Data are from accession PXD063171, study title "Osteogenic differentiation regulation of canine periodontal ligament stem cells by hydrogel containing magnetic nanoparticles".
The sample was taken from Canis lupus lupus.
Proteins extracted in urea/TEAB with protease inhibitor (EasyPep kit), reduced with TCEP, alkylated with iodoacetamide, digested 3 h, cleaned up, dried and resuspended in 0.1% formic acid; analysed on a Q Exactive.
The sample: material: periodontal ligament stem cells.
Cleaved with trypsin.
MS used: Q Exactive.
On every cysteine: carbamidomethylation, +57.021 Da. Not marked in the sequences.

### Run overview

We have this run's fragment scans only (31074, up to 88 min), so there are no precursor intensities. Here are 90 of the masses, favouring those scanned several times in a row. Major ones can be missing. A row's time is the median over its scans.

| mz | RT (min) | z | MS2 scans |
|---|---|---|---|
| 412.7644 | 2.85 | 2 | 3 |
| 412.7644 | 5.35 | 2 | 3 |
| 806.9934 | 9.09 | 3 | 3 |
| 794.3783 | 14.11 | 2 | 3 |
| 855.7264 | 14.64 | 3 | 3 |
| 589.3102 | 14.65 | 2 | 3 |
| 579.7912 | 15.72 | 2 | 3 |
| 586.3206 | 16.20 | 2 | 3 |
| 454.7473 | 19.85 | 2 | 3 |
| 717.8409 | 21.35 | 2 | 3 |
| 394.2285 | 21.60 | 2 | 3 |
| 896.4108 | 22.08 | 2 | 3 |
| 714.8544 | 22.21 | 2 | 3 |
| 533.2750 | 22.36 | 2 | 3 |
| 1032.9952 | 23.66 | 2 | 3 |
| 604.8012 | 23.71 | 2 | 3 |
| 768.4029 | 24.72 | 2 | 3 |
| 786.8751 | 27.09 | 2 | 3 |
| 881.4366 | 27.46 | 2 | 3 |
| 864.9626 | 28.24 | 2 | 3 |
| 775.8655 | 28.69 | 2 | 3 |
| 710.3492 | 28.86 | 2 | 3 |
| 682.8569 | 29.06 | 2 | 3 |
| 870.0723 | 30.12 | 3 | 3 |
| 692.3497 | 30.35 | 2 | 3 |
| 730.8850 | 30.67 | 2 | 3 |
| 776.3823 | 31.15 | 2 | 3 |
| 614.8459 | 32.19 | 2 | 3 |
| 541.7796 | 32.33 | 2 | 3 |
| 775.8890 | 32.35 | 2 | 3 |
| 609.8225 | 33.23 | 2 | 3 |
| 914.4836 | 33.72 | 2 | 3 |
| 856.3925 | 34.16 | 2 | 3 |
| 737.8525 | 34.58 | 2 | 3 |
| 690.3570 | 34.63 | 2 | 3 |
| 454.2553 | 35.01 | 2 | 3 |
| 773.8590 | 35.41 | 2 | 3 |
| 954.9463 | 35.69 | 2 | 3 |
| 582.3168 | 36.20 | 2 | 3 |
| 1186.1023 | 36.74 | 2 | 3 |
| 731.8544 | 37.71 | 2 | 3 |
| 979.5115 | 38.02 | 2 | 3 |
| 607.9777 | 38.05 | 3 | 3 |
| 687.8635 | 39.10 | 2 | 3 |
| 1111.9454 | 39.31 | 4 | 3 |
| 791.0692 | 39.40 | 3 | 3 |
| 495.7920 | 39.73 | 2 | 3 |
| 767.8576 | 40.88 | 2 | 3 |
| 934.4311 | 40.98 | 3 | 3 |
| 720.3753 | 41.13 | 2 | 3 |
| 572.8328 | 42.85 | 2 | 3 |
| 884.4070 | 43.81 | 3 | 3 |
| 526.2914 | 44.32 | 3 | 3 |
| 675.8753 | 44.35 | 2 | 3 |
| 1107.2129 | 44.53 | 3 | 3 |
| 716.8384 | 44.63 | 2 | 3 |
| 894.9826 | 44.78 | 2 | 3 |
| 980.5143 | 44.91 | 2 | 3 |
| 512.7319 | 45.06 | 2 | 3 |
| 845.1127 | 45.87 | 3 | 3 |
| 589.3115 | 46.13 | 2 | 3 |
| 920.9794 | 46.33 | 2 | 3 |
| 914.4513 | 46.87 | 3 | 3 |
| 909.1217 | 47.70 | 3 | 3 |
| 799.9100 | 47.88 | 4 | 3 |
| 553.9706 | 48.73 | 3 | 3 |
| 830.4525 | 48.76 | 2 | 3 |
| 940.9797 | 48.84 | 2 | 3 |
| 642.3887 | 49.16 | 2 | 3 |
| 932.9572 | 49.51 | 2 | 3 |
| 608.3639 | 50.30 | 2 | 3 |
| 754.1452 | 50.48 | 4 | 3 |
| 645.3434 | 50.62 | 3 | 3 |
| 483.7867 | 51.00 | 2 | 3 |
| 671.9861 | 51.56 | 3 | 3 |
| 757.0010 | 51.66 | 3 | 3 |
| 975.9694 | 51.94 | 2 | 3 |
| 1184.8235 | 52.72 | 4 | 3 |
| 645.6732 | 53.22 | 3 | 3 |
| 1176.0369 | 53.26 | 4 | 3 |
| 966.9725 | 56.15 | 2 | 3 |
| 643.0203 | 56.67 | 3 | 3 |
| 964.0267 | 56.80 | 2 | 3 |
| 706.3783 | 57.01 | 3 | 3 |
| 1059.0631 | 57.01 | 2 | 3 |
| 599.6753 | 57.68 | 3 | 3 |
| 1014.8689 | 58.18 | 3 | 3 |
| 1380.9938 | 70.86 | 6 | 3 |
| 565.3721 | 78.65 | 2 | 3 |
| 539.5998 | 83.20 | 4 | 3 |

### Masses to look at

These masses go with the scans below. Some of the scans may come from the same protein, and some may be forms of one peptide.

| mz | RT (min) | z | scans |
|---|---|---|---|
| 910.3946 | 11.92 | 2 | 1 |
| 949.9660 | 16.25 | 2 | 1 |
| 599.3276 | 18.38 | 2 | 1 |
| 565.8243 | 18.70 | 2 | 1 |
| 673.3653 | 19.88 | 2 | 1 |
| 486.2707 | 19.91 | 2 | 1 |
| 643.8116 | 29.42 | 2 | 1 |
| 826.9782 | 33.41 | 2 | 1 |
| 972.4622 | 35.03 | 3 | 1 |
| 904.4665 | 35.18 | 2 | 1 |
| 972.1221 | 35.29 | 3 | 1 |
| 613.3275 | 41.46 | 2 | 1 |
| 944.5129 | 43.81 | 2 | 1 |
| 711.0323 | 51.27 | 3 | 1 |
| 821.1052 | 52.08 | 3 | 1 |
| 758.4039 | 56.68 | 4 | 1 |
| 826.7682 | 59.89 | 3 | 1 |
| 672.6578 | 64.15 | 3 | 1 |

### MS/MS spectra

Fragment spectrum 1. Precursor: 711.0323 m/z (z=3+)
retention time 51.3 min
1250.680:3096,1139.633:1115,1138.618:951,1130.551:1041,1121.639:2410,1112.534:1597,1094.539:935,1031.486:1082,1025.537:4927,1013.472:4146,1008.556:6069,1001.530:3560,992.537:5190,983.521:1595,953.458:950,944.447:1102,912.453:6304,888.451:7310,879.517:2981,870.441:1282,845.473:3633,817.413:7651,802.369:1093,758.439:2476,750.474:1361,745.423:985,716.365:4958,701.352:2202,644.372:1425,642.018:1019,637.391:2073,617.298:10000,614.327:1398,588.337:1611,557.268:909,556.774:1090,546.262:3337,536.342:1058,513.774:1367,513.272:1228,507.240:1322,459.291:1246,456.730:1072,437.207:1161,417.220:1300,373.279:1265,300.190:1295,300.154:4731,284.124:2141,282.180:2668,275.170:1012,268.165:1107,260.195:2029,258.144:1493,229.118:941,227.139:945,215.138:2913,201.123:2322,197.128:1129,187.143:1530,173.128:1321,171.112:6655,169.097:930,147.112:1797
Fragment ions: {"y3 +NQR": 417.220, "y4 +E": 546.262, "y5 +A": 617.298, "y6 +V": 716.365, "y7 +T": 817.413, "y8 +A": 888.451, "y9 +L": 1001.530, "b2 +IS": 201.123, "b3 +V": 300.190, "b8": 802.369, "b10 +AA": 944.447, "b11 +S": 1031.486, "b12 +V": 1130.551, "y8-H2O": 870.441, "y9-H2O": 983.521, "b3-H2O": 282.180, "b11-H2O": 1013.472, "b12-H2O": 1112.534, "a2": 173.128, "internal-VA": 171.112, "internal-ASV": 258.144, "internal-VAE": 300.154}
Leading candidate: ISVMGGEQAASVLATVAENQR
Probability: 99%
Probably mixed in: TIVHYSPNLIFSGIEAIQK/3 at m/z 710.73, with y1 147.112, b2 215.138, y2 275.170, y4 459.291, y5 588.337, b5 614.327, y7 758.439, y8 845.473, b8 912.453, y9 992.537, b9 1025.537, b10 1138.618

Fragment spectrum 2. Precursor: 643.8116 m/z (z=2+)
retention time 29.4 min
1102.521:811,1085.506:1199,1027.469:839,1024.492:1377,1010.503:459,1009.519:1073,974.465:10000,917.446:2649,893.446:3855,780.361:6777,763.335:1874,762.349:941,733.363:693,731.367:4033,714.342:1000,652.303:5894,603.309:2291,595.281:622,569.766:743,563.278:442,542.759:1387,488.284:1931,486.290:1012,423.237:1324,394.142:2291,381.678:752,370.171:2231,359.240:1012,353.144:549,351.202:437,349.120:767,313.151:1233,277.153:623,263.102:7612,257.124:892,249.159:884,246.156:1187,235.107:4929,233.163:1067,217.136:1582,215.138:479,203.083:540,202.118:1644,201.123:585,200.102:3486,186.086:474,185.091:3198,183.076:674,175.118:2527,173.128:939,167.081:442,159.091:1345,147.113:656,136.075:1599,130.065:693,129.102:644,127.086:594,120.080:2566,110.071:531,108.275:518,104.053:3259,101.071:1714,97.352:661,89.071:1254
Fragment ions: {"y1 +R": 175.118, "y2 +A": 246.156, "y3 +L": 359.240, "y4 +E": 488.284, "y5 +D": 603.309, "y6 +Q": 731.367, "y7 +W": 917.446, "y8 +G": 974.465, "y9 +Q": 1102.521, "b2 +(+42.01)-AA": 185.091, "b3 +Q": 313.151, "b4 +G": 370.171, "y6-NH3": 714.342, "y9-NH3": 1085.506, "y9-H2O(2+)": 542.759, "b2-H2O": 167.081, "b4-NH3": 353.144, "internal-AQG": 257.124, "imm(Q)": 101.071, "imm(W)": 159.091}
Leading candidate: (+42.01)-AAQGWQDELAR
Probability: 99%
Probably mixed in: DFMIQGGDFTR/2 at m/z 643.80, with b2 263.102, b3 394.142, y3 423.237, y5 595.281, y6 652.303, y7 780.361, y8 893.446, y9 1024.492

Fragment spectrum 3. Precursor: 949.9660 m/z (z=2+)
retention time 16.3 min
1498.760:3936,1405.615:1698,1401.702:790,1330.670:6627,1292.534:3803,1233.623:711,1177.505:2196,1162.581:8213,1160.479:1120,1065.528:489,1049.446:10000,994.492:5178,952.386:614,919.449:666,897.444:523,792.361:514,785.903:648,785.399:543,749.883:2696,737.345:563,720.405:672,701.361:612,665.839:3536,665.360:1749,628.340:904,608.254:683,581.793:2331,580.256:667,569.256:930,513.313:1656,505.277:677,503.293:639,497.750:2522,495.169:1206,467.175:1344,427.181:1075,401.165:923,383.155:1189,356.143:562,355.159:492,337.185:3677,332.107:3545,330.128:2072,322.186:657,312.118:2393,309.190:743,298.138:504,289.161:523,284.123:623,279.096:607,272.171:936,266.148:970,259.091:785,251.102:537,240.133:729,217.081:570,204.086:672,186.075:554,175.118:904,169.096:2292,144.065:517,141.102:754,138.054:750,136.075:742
Fragment ions: {"y1 +R": 175.118, "y2 +P": 272.171, "y5 +AGL": 513.313, "y6 +D": 628.340, "y9 +GPD": 897.444, "y10 +P": 994.492, "y10(2+)": 497.750, "y11 +A": 1065.528, "y12 +P": 1162.581, "y12(2+)": 581.793, "y13 +A": 1233.623, "y14 +P": 1330.670, "y14(2+)": 665.839, "y15 +A": 1401.702, "y15(2+)": 701.361, "y16 +P": 1498.760, "y16(2+)": 749.883, "y17(2+) +A": 785.399, "b2 +EE": 259.091, "b3 +A": 330.128, "b4 +A": 401.165, "b6 +PA": 569.256, "b8 +PA": 737.345, "b3-H2O": 312.118, "b4-H2O": 383.155, "internal-AP-CO": 141.102, "internal-AP": 169.096, "internal-AAP": 240.133, "internal-PAP": 266.148, "internal-APAP": 337.185, "internal-PAPAPA": 505.277, "y17(2+) isotope": 785.903}
Leading candidate: EEAAPAPAPAPGPDDAGLPR
Probability: 99%

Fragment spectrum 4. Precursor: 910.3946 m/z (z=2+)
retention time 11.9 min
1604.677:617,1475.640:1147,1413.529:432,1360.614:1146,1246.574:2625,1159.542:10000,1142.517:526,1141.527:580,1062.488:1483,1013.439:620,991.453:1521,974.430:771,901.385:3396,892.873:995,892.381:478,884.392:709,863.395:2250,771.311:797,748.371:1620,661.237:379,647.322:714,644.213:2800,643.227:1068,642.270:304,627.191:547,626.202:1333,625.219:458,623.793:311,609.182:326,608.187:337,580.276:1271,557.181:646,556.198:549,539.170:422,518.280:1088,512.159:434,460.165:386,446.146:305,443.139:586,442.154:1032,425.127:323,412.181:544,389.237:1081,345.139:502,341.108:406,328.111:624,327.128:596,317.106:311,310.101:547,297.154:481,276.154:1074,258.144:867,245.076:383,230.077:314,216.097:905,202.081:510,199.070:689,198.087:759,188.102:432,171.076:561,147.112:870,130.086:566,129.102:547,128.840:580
Fragment ions: {"y1 +K": 147.112, "y2 +E": 276.154, "y3 +L": 389.237, "y4 +E": 518.280, "y5 +E": 647.322, "y6 +T": 748.371, "y7 +D": 863.395, "y8 +Q": 991.453, "y9 +A": 1062.488, "y10 +P": 1159.542, "y10(2+)": 580.276, "y11 +S": 1246.574, "y11(2+)": 623.793, "y12 +N": 1360.614, "y13 +D": 1475.640, "y14 +E": 1604.677, "b2 +QS": 216.097, "b3 +E": 345.139, "b4 +D": 460.165, "b6 +NS": 661.237, "y1-H2O": 129.102, "y1-NH3": 130.086, "y2-H2O": 258.144, "y8-NH3": 974.430, "y10-H2O": 1141.527, "y10-NH3": 1142.517, "b2-H2O": 198.087, "b2-NH3": 199.070, "b3-H2O": 327.128, "b3-NH3": 328.111, "b4-H2O": 442.154, "b4-NH3": 443.139, "b5-H2O": 556.198, "b5-NH3": 557.181, "b6-H2O": 643.227, "b6-NH3": 644.213, "b13-H2O": 1413.529, "a2": 188.102, "p-H2O(2+)": 901.385, "internal-NS": 202.081, "internal-DN": 230.077, "internal-ED": 245.076, "internal-PAQ": 297.154, "internal-DNS": 317.106, "internal-PAQD": 412.181, "internal-SEDN": 446.146, "internal-PAQDTE": 642.270}
Leading candidate: QSEDNSPAQDTEELEK
Probability: 99%

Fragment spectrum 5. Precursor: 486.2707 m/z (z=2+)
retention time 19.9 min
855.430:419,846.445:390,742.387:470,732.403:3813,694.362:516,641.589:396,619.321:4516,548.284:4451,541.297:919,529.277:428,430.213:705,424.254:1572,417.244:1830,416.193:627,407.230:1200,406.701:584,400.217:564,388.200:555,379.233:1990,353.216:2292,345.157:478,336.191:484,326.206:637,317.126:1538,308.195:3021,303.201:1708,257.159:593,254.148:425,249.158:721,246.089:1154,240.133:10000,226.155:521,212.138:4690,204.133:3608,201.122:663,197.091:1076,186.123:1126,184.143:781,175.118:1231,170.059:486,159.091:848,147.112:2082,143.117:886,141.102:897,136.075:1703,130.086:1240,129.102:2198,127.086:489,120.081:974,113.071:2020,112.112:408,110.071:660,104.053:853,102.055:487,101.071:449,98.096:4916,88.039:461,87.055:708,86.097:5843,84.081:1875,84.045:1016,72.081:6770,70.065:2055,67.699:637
Fragment ions: {"y1 +K": 147.112, "y2 +G": 204.133, "y3 +V": 303.201, "y4 +N": 417.244, "y5 +M": 548.284, "y6 +A": 619.321, "y7 +L": 732.403, "y8 +N": 846.445, "b2 +(+26.02)-VN": 240.133, "b3 +L": 353.216, "b4 +A": 424.254, "y1-H2O": 129.102, "y1-NH3": 130.086, "y2-H2O": 186.123, "y4-NH3": 400.217, "b3-NH3": 336.191, "b4-NH3": 407.230, "a1": 98.096, "a2": 212.138, "internal-MN": 246.089, "internal-AMN": 317.126, "internal-MNV": 345.157, "internal-AMNV": 416.193, "internal-NLAM": 430.213, "imm(V)": 72.081, "imm(K-NH3)": 84.081, "imm(L/I)": 86.097, "imm(N)": 87.055, "imm(M)": 104.053}
Leading candidate: (+26.02)-VNLAMNVGK
Probability: 85%
Runners-up: something else (15%)

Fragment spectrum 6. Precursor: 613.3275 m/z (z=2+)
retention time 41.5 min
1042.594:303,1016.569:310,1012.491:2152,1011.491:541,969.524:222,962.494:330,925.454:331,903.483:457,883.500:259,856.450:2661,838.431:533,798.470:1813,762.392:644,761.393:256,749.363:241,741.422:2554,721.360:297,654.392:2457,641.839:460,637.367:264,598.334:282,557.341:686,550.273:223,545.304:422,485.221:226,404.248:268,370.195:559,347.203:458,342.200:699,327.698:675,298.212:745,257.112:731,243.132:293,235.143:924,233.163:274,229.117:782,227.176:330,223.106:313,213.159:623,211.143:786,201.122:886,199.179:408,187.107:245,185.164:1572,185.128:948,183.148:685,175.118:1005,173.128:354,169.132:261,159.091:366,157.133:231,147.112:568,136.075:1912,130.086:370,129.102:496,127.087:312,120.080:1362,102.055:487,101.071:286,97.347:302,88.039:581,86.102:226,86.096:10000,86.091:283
Fragment ions: {"y1 +R": 175.118, "y3 +TA": 347.203, "y5 +PI": 557.341, "y6 +P": 654.392, "y6(2+)": 327.698, "y7 +S": 741.422, "y8 +D": 856.450, "y9 +I": 969.524, "b2 +(+27.99)-LD": 257.112, "b3 +I": 370.195, "b4 +D": 485.221, "y6-NH3": 637.367, "y8-H2O": 838.431, "a2": 229.117, "a3": 342.200, "internal-PI-CO": 183.148, "internal-PI": 211.143, "imm(L/I)": 86.096, "imm(D)": 88.039}
Leading candidate: (+27.99)-LDIDSPPITAR
Probability: 85%
Runners-up: something else (15%)

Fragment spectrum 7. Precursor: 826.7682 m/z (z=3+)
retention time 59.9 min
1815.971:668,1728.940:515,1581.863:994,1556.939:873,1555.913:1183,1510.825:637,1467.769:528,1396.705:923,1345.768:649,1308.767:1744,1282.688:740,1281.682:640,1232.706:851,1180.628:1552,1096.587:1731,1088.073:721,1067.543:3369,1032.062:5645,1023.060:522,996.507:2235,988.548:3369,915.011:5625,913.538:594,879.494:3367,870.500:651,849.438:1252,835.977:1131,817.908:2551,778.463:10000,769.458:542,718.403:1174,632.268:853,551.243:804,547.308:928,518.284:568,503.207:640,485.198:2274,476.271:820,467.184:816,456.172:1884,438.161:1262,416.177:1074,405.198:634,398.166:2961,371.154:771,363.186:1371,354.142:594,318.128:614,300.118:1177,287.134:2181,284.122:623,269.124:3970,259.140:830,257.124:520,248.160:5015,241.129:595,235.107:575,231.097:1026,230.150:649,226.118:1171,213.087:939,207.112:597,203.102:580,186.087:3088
Fragment ions: {"y2 +TK": 248.160, "y3 +D": 363.186, "y4 +L": 476.271, "y5 +A": 547.308, "y9": 913.538, "y11 +YR": 1232.706, "y12 +L": 1345.768, "y14 +PI": 1555.913, "y14(2+)": 778.463, "y15(2+) +D": 835.977, "y16(2+) +S": 879.494, "y17(2+) +A": 915.011, "y18(2+) +F": 988.548, "y19(2+) +S": 1032.062, "y20(2+) +E": 1096.587, "b2 +(+43.01)-AA": 186.087, "b3 +T": 287.134, "b4 +E": 416.177, "b5 +S": 503.207, "y2-H2O": 230.150, "y14-H2O(2+)": 769.458, "y19-H2O(2+)": 1023.060, "y20-NH3(2+)": 1088.073, "b3-H2O": 269.124, "b4-H2O": 398.166, "b5-H2O": 485.198, "b6-H2O": 632.268, "a3": 259.140, "internal-TE-CO": 203.102, "internal-SF-CO": 207.112, "internal-DP": 213.087, "internal-TE": 231.097, "internal-SF": 235.107, "internal-SDP": 300.118, "internal-TES": 318.128, "internal-ASDP": 371.154}
Leading candidate: (+43.01)-AATESFASDPILYRPVAVALDTK
Probability: 85%
Runners-up: something else (15%)

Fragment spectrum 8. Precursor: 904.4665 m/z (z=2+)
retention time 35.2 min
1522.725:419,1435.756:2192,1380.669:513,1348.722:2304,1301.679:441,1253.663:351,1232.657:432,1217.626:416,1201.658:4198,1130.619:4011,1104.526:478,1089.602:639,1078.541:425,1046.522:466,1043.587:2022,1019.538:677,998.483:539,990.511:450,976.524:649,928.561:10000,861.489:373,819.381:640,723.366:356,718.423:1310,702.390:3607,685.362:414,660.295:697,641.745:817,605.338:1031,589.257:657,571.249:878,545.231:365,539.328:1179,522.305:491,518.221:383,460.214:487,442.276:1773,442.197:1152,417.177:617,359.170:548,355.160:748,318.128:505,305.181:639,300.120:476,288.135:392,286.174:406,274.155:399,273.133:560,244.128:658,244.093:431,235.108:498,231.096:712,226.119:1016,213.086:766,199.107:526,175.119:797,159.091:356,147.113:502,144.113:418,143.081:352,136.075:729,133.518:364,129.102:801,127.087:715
Fragment ions: {"y3 +PVA": 286.174, "y4 +R": 442.276, "y5 +Y": 605.338, "y6 +L": 718.423, "y8 +PI": 928.561, "y9 +D": 1043.587, "y10 +S": 1130.619, "y11 +A": 1201.658, "y12 +F": 1348.722, "y13 +S": 1435.756, "b2 +AA": 143.081, "b3 +T": 244.128, "b3-H2O": 226.119, "b4-H2O": 355.160, "b5-H2O": 442.197, "b6-H2O": 589.257, "b7-H2O": 660.295, "internal-DP": 213.086, "internal-TE": 231.096, "internal-SF": 235.108, "internal-SDP": 300.120, "internal-TES": 318.128, "imm(Y)": 136.075}
Leading candidate: AATESFASDPILYRPVA
Probability: 99%

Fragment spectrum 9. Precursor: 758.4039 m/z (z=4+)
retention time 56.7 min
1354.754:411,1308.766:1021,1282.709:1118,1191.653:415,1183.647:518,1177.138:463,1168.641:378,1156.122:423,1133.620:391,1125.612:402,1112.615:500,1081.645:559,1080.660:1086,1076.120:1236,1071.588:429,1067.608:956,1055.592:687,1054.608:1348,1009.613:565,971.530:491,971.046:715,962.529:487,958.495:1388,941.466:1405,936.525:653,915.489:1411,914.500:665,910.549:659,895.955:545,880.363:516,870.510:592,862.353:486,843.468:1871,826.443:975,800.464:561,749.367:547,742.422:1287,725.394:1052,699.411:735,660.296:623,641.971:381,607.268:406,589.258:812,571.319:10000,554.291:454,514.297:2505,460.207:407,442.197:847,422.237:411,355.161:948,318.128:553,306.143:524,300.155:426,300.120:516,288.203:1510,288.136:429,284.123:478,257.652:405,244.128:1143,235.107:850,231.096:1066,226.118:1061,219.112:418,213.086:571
Fragment ions: {"y2 +IR": 288.203, "y4 +PE": 514.297, "y4(2+)": 257.652, "y5 +G": 571.319, "y6 +K(+43.01)": 742.422, "y7 +T": 843.468, "y7(2+)": 422.237, "y8 +D": 958.495, "y9 +L": 1071.588, "y16(2+)": 914.500, "y17(2+) +L": 971.046, "y19(2+) +PI": 1076.120, "y20(2+) +D": 1133.620, "y21(2+) +S": 1177.138, "b3 +AAT": 244.128, "b5 +ES": 460.207, "b6 +F": 607.268, "b9 +ASD": 880.363, "y5-NH3": 554.291, "y6-NH3": 725.394, "y7-NH3": 826.443, "y8-NH3": 941.466, "y17-NH3(2+)": 962.529, "y19-NH3(2+)": 1067.608, "y21-NH3(2+)": 1168.641, "b3-H2O": 226.118, "b4-H2O": 355.161, "b5-H2O": 442.197, "b6-H2O": 589.258, "b7-H2O": 660.296, "b9-H2O": 862.353, "internal-DP": 213.086, "internal-FA": 219.112, "internal-TE": 231.096, "internal-SF": 235.107, "internal-GPE": 284.123, "internal-SFA-H2O": 288.136, "internal-SDP": 300.120, "internal-ALD": 300.155, "internal-SFA": 306.143, "internal-TES": 318.128}
Leading candidate: AATESFASDPILYRPVAVALDTK(+43.01)GPEIR
Probability: 90%

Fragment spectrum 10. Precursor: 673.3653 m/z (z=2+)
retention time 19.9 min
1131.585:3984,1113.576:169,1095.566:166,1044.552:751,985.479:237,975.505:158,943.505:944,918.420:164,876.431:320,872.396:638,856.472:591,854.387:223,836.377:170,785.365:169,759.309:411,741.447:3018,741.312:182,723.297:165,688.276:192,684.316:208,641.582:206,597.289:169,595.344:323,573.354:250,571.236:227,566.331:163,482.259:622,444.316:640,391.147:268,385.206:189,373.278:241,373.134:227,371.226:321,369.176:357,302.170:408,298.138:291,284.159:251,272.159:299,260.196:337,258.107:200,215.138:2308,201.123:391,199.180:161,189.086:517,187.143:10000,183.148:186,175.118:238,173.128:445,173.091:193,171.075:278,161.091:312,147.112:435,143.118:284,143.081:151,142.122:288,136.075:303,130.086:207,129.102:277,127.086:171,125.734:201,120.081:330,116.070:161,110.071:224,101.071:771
Fragment ions: {"y1 +K": 147.112, "y2 +I": 260.196, "y3 +L": 373.278, "y4 +A": 444.316, "y5 +E": 573.354, "y7 +PA": 741.447, "y7(2+)": 371.226, "y8 +D": 856.472, "y9 +S": 943.505, "y10 +T": 1044.552, "y11 +S": 1131.585, "b2 +TI": 215.138, "b3 +S": 302.170, "y1-H2O": 129.102, "y1-NH3": 130.086, "y11-H2O": 1113.576, "b3-H2O": 284.159, "b4-H2O": 385.206, "b7-H2O": 684.316, "a2": 187.143, "internal-ST-CO": 161.091, "internal-ST-H2O": 171.075, "internal-IS-CO": 173.128, "internal-ST": 189.086, "internal-IS": 201.123, "internal-PAE": 298.138, "internal-PAEA": 369.176, "internal-STSD": 391.147, "internal-PAEAL": 482.259, "internal-PAEALI": 595.344}
Leading candidate: TISTSDPAEALIK
Probability: 99%

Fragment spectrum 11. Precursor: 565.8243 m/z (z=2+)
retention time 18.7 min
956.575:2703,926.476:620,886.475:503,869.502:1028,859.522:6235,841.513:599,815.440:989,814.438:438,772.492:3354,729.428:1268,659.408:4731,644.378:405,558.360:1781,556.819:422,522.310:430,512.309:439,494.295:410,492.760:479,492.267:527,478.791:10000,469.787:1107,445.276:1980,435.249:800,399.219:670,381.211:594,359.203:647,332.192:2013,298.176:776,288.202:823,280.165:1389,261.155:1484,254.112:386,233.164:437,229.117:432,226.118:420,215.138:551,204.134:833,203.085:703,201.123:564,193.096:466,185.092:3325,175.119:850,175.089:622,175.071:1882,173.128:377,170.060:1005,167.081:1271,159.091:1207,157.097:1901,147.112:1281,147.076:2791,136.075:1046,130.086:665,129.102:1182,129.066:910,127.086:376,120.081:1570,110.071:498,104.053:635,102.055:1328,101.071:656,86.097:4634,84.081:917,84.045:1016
Fragment ions: {"y1 +K": 147.112, "y2 +G": 204.134, "y3 +G": 261.155, "y4 +A": 332.192, "y5 +L": 445.276, "y6 +I": 558.360, "y7 +T": 659.408, "y8 +L": 772.492, "y9 +S": 859.522, "y10 +P": 956.575, "y10(2+)": 478.791, "y11(2+) +S": 522.310, "b2 +SS": 175.071, "y1-H2O": 129.102, "y1-NH3": 130.086, "y9-H2O": 841.513, "y10-H2O(2+)": 469.787, "b3-H2O": 254.112, "a2": 147.076, "p-H2O(2+)": 556.819, "internal-AG-CO": 101.071, "internal-AG": 129.066, "internal-SP-CO": 157.097, "internal-SP-H2O": 167.081, "internal-SL-CO": 173.128, "internal-SP": 185.092, "internal-SL": 201.123, "internal-LT": 215.138, "internal-PSL-H2O": 280.165, "internal-PSL": 298.176, "internal-PSLTI": 512.309, "imm(K-NH3)": 84.081, "imm(L/I)": 86.097}
Leading candidate: SSPSLTILAGGK
Probability: 99%

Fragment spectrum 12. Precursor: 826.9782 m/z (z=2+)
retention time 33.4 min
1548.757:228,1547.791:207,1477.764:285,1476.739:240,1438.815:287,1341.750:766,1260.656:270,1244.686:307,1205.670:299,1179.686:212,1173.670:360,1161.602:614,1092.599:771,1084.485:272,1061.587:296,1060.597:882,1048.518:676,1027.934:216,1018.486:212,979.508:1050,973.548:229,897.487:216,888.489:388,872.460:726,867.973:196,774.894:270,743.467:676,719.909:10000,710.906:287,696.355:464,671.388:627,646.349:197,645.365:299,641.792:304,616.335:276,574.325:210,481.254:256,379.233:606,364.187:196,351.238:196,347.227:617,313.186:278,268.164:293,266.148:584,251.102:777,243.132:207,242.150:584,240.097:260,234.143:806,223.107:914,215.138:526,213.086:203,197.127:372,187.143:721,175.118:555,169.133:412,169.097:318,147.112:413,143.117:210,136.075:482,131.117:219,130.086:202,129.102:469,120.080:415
Fragment ions: {"y1 +K": 147.112, "y2 +S": 234.143, "y3 +L": 347.227, "y7": 743.467, "y9 +TE": 973.548, "y10 +S": 1060.597, "y11 +I": 1173.670, "y12 +A": 1244.686, "y13 +P": 1341.750, "y13(2+)": 671.388, "y14 +P": 1438.815, "y14(2+)": 719.909, "b2 +TL": 215.138, "y1-H2O": 129.102, "y1-NH3": 130.086, "y14-H2O(2+)": 710.906, "b2-H2O": 197.127, "a2": 187.143, "internal-PA": 169.097, "internal-PPA": 266.148, "internal-LPPA": 379.233}
Leading candidate: TLPPAISTEPSVILSK
Probability: 99%

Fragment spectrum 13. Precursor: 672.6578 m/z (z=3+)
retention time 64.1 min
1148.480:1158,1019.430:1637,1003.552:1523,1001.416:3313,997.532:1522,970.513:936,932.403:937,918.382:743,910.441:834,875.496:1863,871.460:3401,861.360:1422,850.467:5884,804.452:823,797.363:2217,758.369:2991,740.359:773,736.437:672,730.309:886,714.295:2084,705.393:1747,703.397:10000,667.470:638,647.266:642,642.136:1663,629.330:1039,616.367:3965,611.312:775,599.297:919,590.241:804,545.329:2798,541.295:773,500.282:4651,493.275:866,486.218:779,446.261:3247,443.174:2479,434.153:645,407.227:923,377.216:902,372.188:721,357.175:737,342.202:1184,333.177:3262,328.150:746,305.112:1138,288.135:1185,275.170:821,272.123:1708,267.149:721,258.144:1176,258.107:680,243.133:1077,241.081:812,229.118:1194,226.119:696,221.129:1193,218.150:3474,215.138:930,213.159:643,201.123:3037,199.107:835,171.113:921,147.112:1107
Fragment ions: {"y1 +K": 147.112, "y2 +A": 218.150, "y3 +D": 333.177, "y4 +I": 446.261, "y5 +V": 545.329, "y6 +A": 616.367, "y7 +S": 703.397, "y8 +F": 850.467, "y9 +F": 997.532, "b3 +VGD": 272.123, "b7": 714.295, "b8 +F": 861.360, "b9 +G": 918.382, "b10 +T": 1019.430, "y2-NH3": 201.123, "b10-H2O": 1001.416, "b11-H2O": 1148.480, "internal-AV": 171.113, "internal-PT": 199.107, "internal-VI": 213.159, "internal-ID": 229.118, "internal-SAV": 258.144, "internal-PTE": 328.150, "internal-DPTE": 443.174, "internal-PTEDF": 590.241, "internal-PTEDFG": 647.266}
Leading candidate: VGDPTEDFGTFFSAVIDAK
Probability: 99%

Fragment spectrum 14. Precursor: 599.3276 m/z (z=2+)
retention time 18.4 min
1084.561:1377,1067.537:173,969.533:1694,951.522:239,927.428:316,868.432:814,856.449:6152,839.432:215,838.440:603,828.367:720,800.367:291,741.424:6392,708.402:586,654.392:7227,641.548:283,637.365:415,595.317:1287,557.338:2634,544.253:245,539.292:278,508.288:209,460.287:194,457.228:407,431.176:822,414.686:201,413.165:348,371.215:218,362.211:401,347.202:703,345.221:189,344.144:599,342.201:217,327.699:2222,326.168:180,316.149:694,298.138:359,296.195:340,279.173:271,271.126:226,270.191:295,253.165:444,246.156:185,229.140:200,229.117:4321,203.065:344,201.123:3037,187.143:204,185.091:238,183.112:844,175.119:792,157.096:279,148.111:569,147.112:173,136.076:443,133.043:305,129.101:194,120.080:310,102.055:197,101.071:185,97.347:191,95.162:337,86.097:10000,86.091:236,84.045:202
Relative to scan 6, this peptide measures about 28.00 Da lighter. Recurring here: scan 6's y1, y3, y5, y6, y6(2+), y7, y8 and y9. Moved by the same mass: scan 6's b2 to 229.117, b3 to 342.201, b4 to 457.228.
Fragment ions: {"y1 +R": 175.119, "y2 +A": 246.156, "y3 +T": 347.202, "y4 +I": 460.287, "y5 +P": 557.338, "y5(2+)": 279.173, "y6 +P": 654.392, "y6(2+)": 327.699, "y7 +S": 741.424, "y7(2+)": 371.215, "y8 +D": 856.449, "y9 +I": 969.533, "y10 +D": 1084.561, "b2 +LD": 229.117, "b3 +I": 342.201, "b4 +D": 457.228, "y6-NH3": 637.365, "y7-H2O(2+)": 362.211, "y8-H2O": 838.440, "y9-H2O": 951.522, "y10-NH3": 1067.537, "a2": 201.123, "internal-SP-CO": 157.096, "internal-SP": 185.091, "internal-DS": 203.065, "internal-IDS-H2O": 298.138, "internal-IDS": 316.149, "internal-DID": 344.144, "internal-DIDS": 431.176, "imm(L/I)": 86.097}
Leading candidate: LDIDSPPITAR
Probability: 99%

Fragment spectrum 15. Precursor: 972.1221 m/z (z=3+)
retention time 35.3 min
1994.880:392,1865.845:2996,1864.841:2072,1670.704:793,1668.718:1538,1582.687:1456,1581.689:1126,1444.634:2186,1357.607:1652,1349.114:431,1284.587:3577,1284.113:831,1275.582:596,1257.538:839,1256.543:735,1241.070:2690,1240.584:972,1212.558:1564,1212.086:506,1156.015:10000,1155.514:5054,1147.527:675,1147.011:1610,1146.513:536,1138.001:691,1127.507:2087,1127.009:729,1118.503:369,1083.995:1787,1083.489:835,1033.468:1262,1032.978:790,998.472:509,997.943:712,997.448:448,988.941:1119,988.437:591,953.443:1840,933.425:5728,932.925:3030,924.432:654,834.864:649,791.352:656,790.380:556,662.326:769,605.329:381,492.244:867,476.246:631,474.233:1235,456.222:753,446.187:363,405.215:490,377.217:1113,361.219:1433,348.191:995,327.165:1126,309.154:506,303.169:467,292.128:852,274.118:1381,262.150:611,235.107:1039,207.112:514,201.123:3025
Fragment ions: {"y2 +SR": 262.150, "y3 +V": 361.219, "y4 +D": 476.246, "y5 +W": 662.326, "y6 +Q": 790.380, "y7 +Y": 953.443, "y9 +SD": 1155.514, "y10 +T": 1256.543, "y11 +T": 1357.607, "y12 +S": 1444.634, "y13 +H": 1581.689, "y13(2+)": 791.352, "y14 +S": 1668.718, "y14(2+)": 834.864, "y16 +PV": 1864.841, "y16(2+)": 932.925, "y17(2+) +E": 997.448, "y18(2+) +A": 1032.978, "y19(2+) +T": 1083.489, "b2 +SI": 201.123, "b3 +F": 348.191, "b5 +SG": 492.244, "b6 +I": 605.329, "b22(2+)": 1127.009, "y17-H2O(2+)": 988.437, "y17-NH3(2+)": 988.941, "y21-H2O(2+)": 1146.513, "y21-NH3(2+)": 1147.011, "y24-NH3(2+)": 1275.582, "y25-NH3(2+)": 1349.114, "b5-H2O": 474.233, "b22-NH3(2+)": 1118.503, "internal-FS-CO": 207.112, "internal-FS": 235.107, "internal-YQ": 292.128, "internal-IFSG": 405.215, "y16(2+) isotope": 933.425, "y17(2+) isotope": 997.943, "y19(2+) isotope": 1083.995, "y10 isotope": 1257.538, "y13 isotope": 1582.687, "y16 isotope": 1865.845}
Leading candidate: SIFSGIGSTAEPVSHSTTSDYQWDVSR
Probability: 99%

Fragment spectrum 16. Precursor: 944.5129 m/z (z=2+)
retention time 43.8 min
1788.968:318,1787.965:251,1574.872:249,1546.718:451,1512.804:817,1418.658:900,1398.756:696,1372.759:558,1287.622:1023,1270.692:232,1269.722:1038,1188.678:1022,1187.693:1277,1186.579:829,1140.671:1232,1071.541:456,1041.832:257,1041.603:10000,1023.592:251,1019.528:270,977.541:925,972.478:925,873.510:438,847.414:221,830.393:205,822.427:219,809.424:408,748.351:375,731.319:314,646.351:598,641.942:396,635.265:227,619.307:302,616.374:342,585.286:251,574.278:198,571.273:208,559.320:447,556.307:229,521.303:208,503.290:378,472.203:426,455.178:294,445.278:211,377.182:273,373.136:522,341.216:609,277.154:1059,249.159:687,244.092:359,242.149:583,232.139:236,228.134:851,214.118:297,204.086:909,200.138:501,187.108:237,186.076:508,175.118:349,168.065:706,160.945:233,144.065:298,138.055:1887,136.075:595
Fragment ions: {"y1 +R": 175.118, "y2 +G": 232.139, "y5 +TGI": 503.290, "y6 +I": 616.374, "y9 +GSI": 873.510, "y11 +PA": 1041.603, "y11(2+)": 521.303, "y12 +V": 1140.671, "y13 +E": 1269.722, "y14 +E": 1398.756, "y15 +N": 1512.804, "b2 +LY": 277.154, "b5 +VNE": 619.307, "b6 +E": 748.351, "b7 +V": 847.414, "y11-H2O": 1023.592, "b6-NH3": 731.319, "b7-NH3": 830.393, "a2": 249.159, "internal-VN": 214.118, "internal-GIG": 228.134, "internal-NE": 244.092, "internal-NEE": 373.136, "internal-YVN": 377.182, "internal-VNEE": 472.203, "imm(Y)": 136.075}
Leading candidate: LYVNEEVPAGSIITGIGR
Probability: 99%

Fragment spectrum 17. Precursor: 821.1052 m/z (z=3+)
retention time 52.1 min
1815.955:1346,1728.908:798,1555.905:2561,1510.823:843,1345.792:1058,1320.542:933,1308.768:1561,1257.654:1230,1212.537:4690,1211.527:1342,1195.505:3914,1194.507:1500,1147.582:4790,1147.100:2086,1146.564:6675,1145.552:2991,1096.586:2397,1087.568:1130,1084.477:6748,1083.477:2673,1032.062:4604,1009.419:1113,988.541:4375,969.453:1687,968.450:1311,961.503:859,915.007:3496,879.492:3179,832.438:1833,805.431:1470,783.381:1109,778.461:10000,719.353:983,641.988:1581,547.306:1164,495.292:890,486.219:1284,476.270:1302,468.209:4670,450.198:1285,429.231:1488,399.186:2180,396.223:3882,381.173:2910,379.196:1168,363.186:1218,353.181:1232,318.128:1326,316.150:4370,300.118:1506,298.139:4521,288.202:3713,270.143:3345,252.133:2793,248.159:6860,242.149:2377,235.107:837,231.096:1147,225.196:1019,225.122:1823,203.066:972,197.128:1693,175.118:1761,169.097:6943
Compared with scan 7, this peptide measures about 16.99 Da lighter. Shared peaks include scan 7's y12, y14, y14(2+), y16(2+), y17(2+), y18(2+), y19(2+) and y20(2+). Shifted by that mass: that scan's b2 to 169.097, b3 to 270.143, b4 to 399.186, b5 to 486.219.
Fragment ions: {"y2 +TK": 248.159, "y3 +D": 363.186, "y4 +L": 476.270, "y5 +A": 547.306, "y12": 1345.792, "y14 +PI": 1555.905, "y14(2+)": 778.461, "y16(2+) +SD": 879.492, "y17(2+) +A": 915.007, "y18(2+) +F": 988.541, "y19(2+) +S": 1032.062, "y20(2+) +E": 1096.586, "y21(2+) +T": 1147.100, "b2 +(+26.02)-AA": 169.097, "b3 +T": 270.143, "b4 +E": 399.186, "b5 +S": 486.219, "y20-H2O(2+)": 1087.568, "b3-H2O": 252.133, "b4-H2O": 381.173, "b5-H2O": 468.209, "a3": 242.149, "internal-PV": 197.128, "internal-SD": 203.066, "internal-TE": 231.096, "internal-SF": 235.107, "internal-SDP": 300.118, "internal-TES": 318.128}
Leading candidate: (+26.02)-AATESFASDPILYRPVAVALDTK
Probability: 80%
Runners-up: something else (20%)

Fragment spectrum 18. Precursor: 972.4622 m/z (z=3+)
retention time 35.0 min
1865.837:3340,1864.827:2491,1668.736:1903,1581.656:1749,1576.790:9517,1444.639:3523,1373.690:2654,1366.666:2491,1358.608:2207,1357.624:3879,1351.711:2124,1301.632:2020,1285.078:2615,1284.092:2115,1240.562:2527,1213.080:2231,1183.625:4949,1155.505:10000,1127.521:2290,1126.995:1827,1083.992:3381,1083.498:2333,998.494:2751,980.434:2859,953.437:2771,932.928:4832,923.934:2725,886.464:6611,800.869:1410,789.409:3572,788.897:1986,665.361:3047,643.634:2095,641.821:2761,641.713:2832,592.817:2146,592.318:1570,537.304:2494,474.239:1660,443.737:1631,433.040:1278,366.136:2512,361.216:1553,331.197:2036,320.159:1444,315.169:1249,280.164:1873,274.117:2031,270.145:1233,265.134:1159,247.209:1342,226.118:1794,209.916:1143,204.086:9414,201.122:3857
Fragment ions: {"y3 +VSR": 361.216, "y7": 953.437, "y9 +SD": 1155.505, "y11 +TT": 1357.624, "y12 +S": 1444.639, "y14 +SH": 1668.736, "y16 +PV": 1864.827, "y16(2+)": 932.928, "y19(2+) +TAE": 1083.498, "y20(2+) +S": 1126.995, "y23(2+) +GIG": 1240.562, "y24(2+) +S": 1284.092, "b2 +SI": 201.122, "b19(2+)": 923.934, "b5-H2O": 474.239, "y19(2+) isotope": 1083.992, "y16 isotope": 1865.837}
Leading candidate: SIFSGIGSTAEPVSHSTTSDYQWDVSR via the M+1 peak
Probability: 90%

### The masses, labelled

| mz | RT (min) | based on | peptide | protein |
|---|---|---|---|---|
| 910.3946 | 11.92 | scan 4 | QSEDNSPAQDTEELEK | Metadherin (A0A8C0P4S8) |
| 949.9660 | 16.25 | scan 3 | EEAAPAPAPAPGPDDAGLPR | Metadherin (A0A8C0P4S8) |
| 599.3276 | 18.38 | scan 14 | LDIDSPPITAR | PKM |
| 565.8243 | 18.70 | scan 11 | SSPSLTILAGGK | ALDH4A1 |
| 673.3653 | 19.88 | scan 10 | TISTSDPAEALIK | Metadherin (A0A8C0P4S8) |
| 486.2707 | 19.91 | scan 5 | (+26.02)-VNLAMNVGK | PKM |
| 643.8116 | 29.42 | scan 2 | (+42.01)-AAQGWQDELAR | Metadherin (A0A8C0P4S8) |
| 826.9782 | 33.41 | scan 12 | TLPPAISTEPSVILSK | Metadherin (A0A8C0P4S8) |
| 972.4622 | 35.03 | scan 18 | SIFSGIGSTAEPVSHSTTSDYQWDVSR via the M+1 peak | a variant or close relative of Metadherin (A0A8C0P4S8) |
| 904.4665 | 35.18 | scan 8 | AATESFASDPILYRPVA | PKM |
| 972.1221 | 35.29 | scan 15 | SIFSGIGSTAEPVSHSTTSDYQWDVSR | a variant or close relative of Metadherin (A0A8C0P4S8) |
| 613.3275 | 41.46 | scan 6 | (+27.99)-LDIDSPPITAR | PKM |
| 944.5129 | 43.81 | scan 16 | LYVNEEVPAGSIITGIGR | MCCC2 |
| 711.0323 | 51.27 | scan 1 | ISVMGGEQAASVLATVAENQR | MCCC2 |
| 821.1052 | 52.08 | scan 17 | (+26.02)-AATESFASDPILYRPVAVALDTK (uncertain) | PKM, if the peptide is right |
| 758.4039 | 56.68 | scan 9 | AATESFASDPILYRPVAVALDTK(+43.01)GPEIR | PKM |
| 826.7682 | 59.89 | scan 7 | (+43.01)-AATESFASDPILYRPVAVALDTK | PKM |
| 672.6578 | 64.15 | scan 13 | VGDPTEDFGTFFSAVIDAK | ALDH4A1 |

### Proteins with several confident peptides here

- Scans 1 and 16: 2 peptides of Methylcrotonoyl-CoA carboxylase beta chain, mitochondrial (MCCC2, A0A8C0M6Y4). These scans cover residues 108-125 and 470-490 of its 563 residues.
- Scans 2, 3, 4, 10, 12, 15 and 18: 6 peptides of Metadherin (A0A8C0P4S8) or of its close relatives.
- Scans 5, 6, 7, 8, 9 and 14: 5 peptides of Pyruvate kinase (PKM, A0A8C0YZD9). These scans cover residues 89-99, 149-176 and 546-554 of its 587 residues. Scan 17 may belong here too.
- Scans 11 and 13: 2 peptides of Multifunctional fusion protein (ALDH4A1, A0A8C0N6F0). These scans cover residues 378-396 and 410-421 of its 564 residues.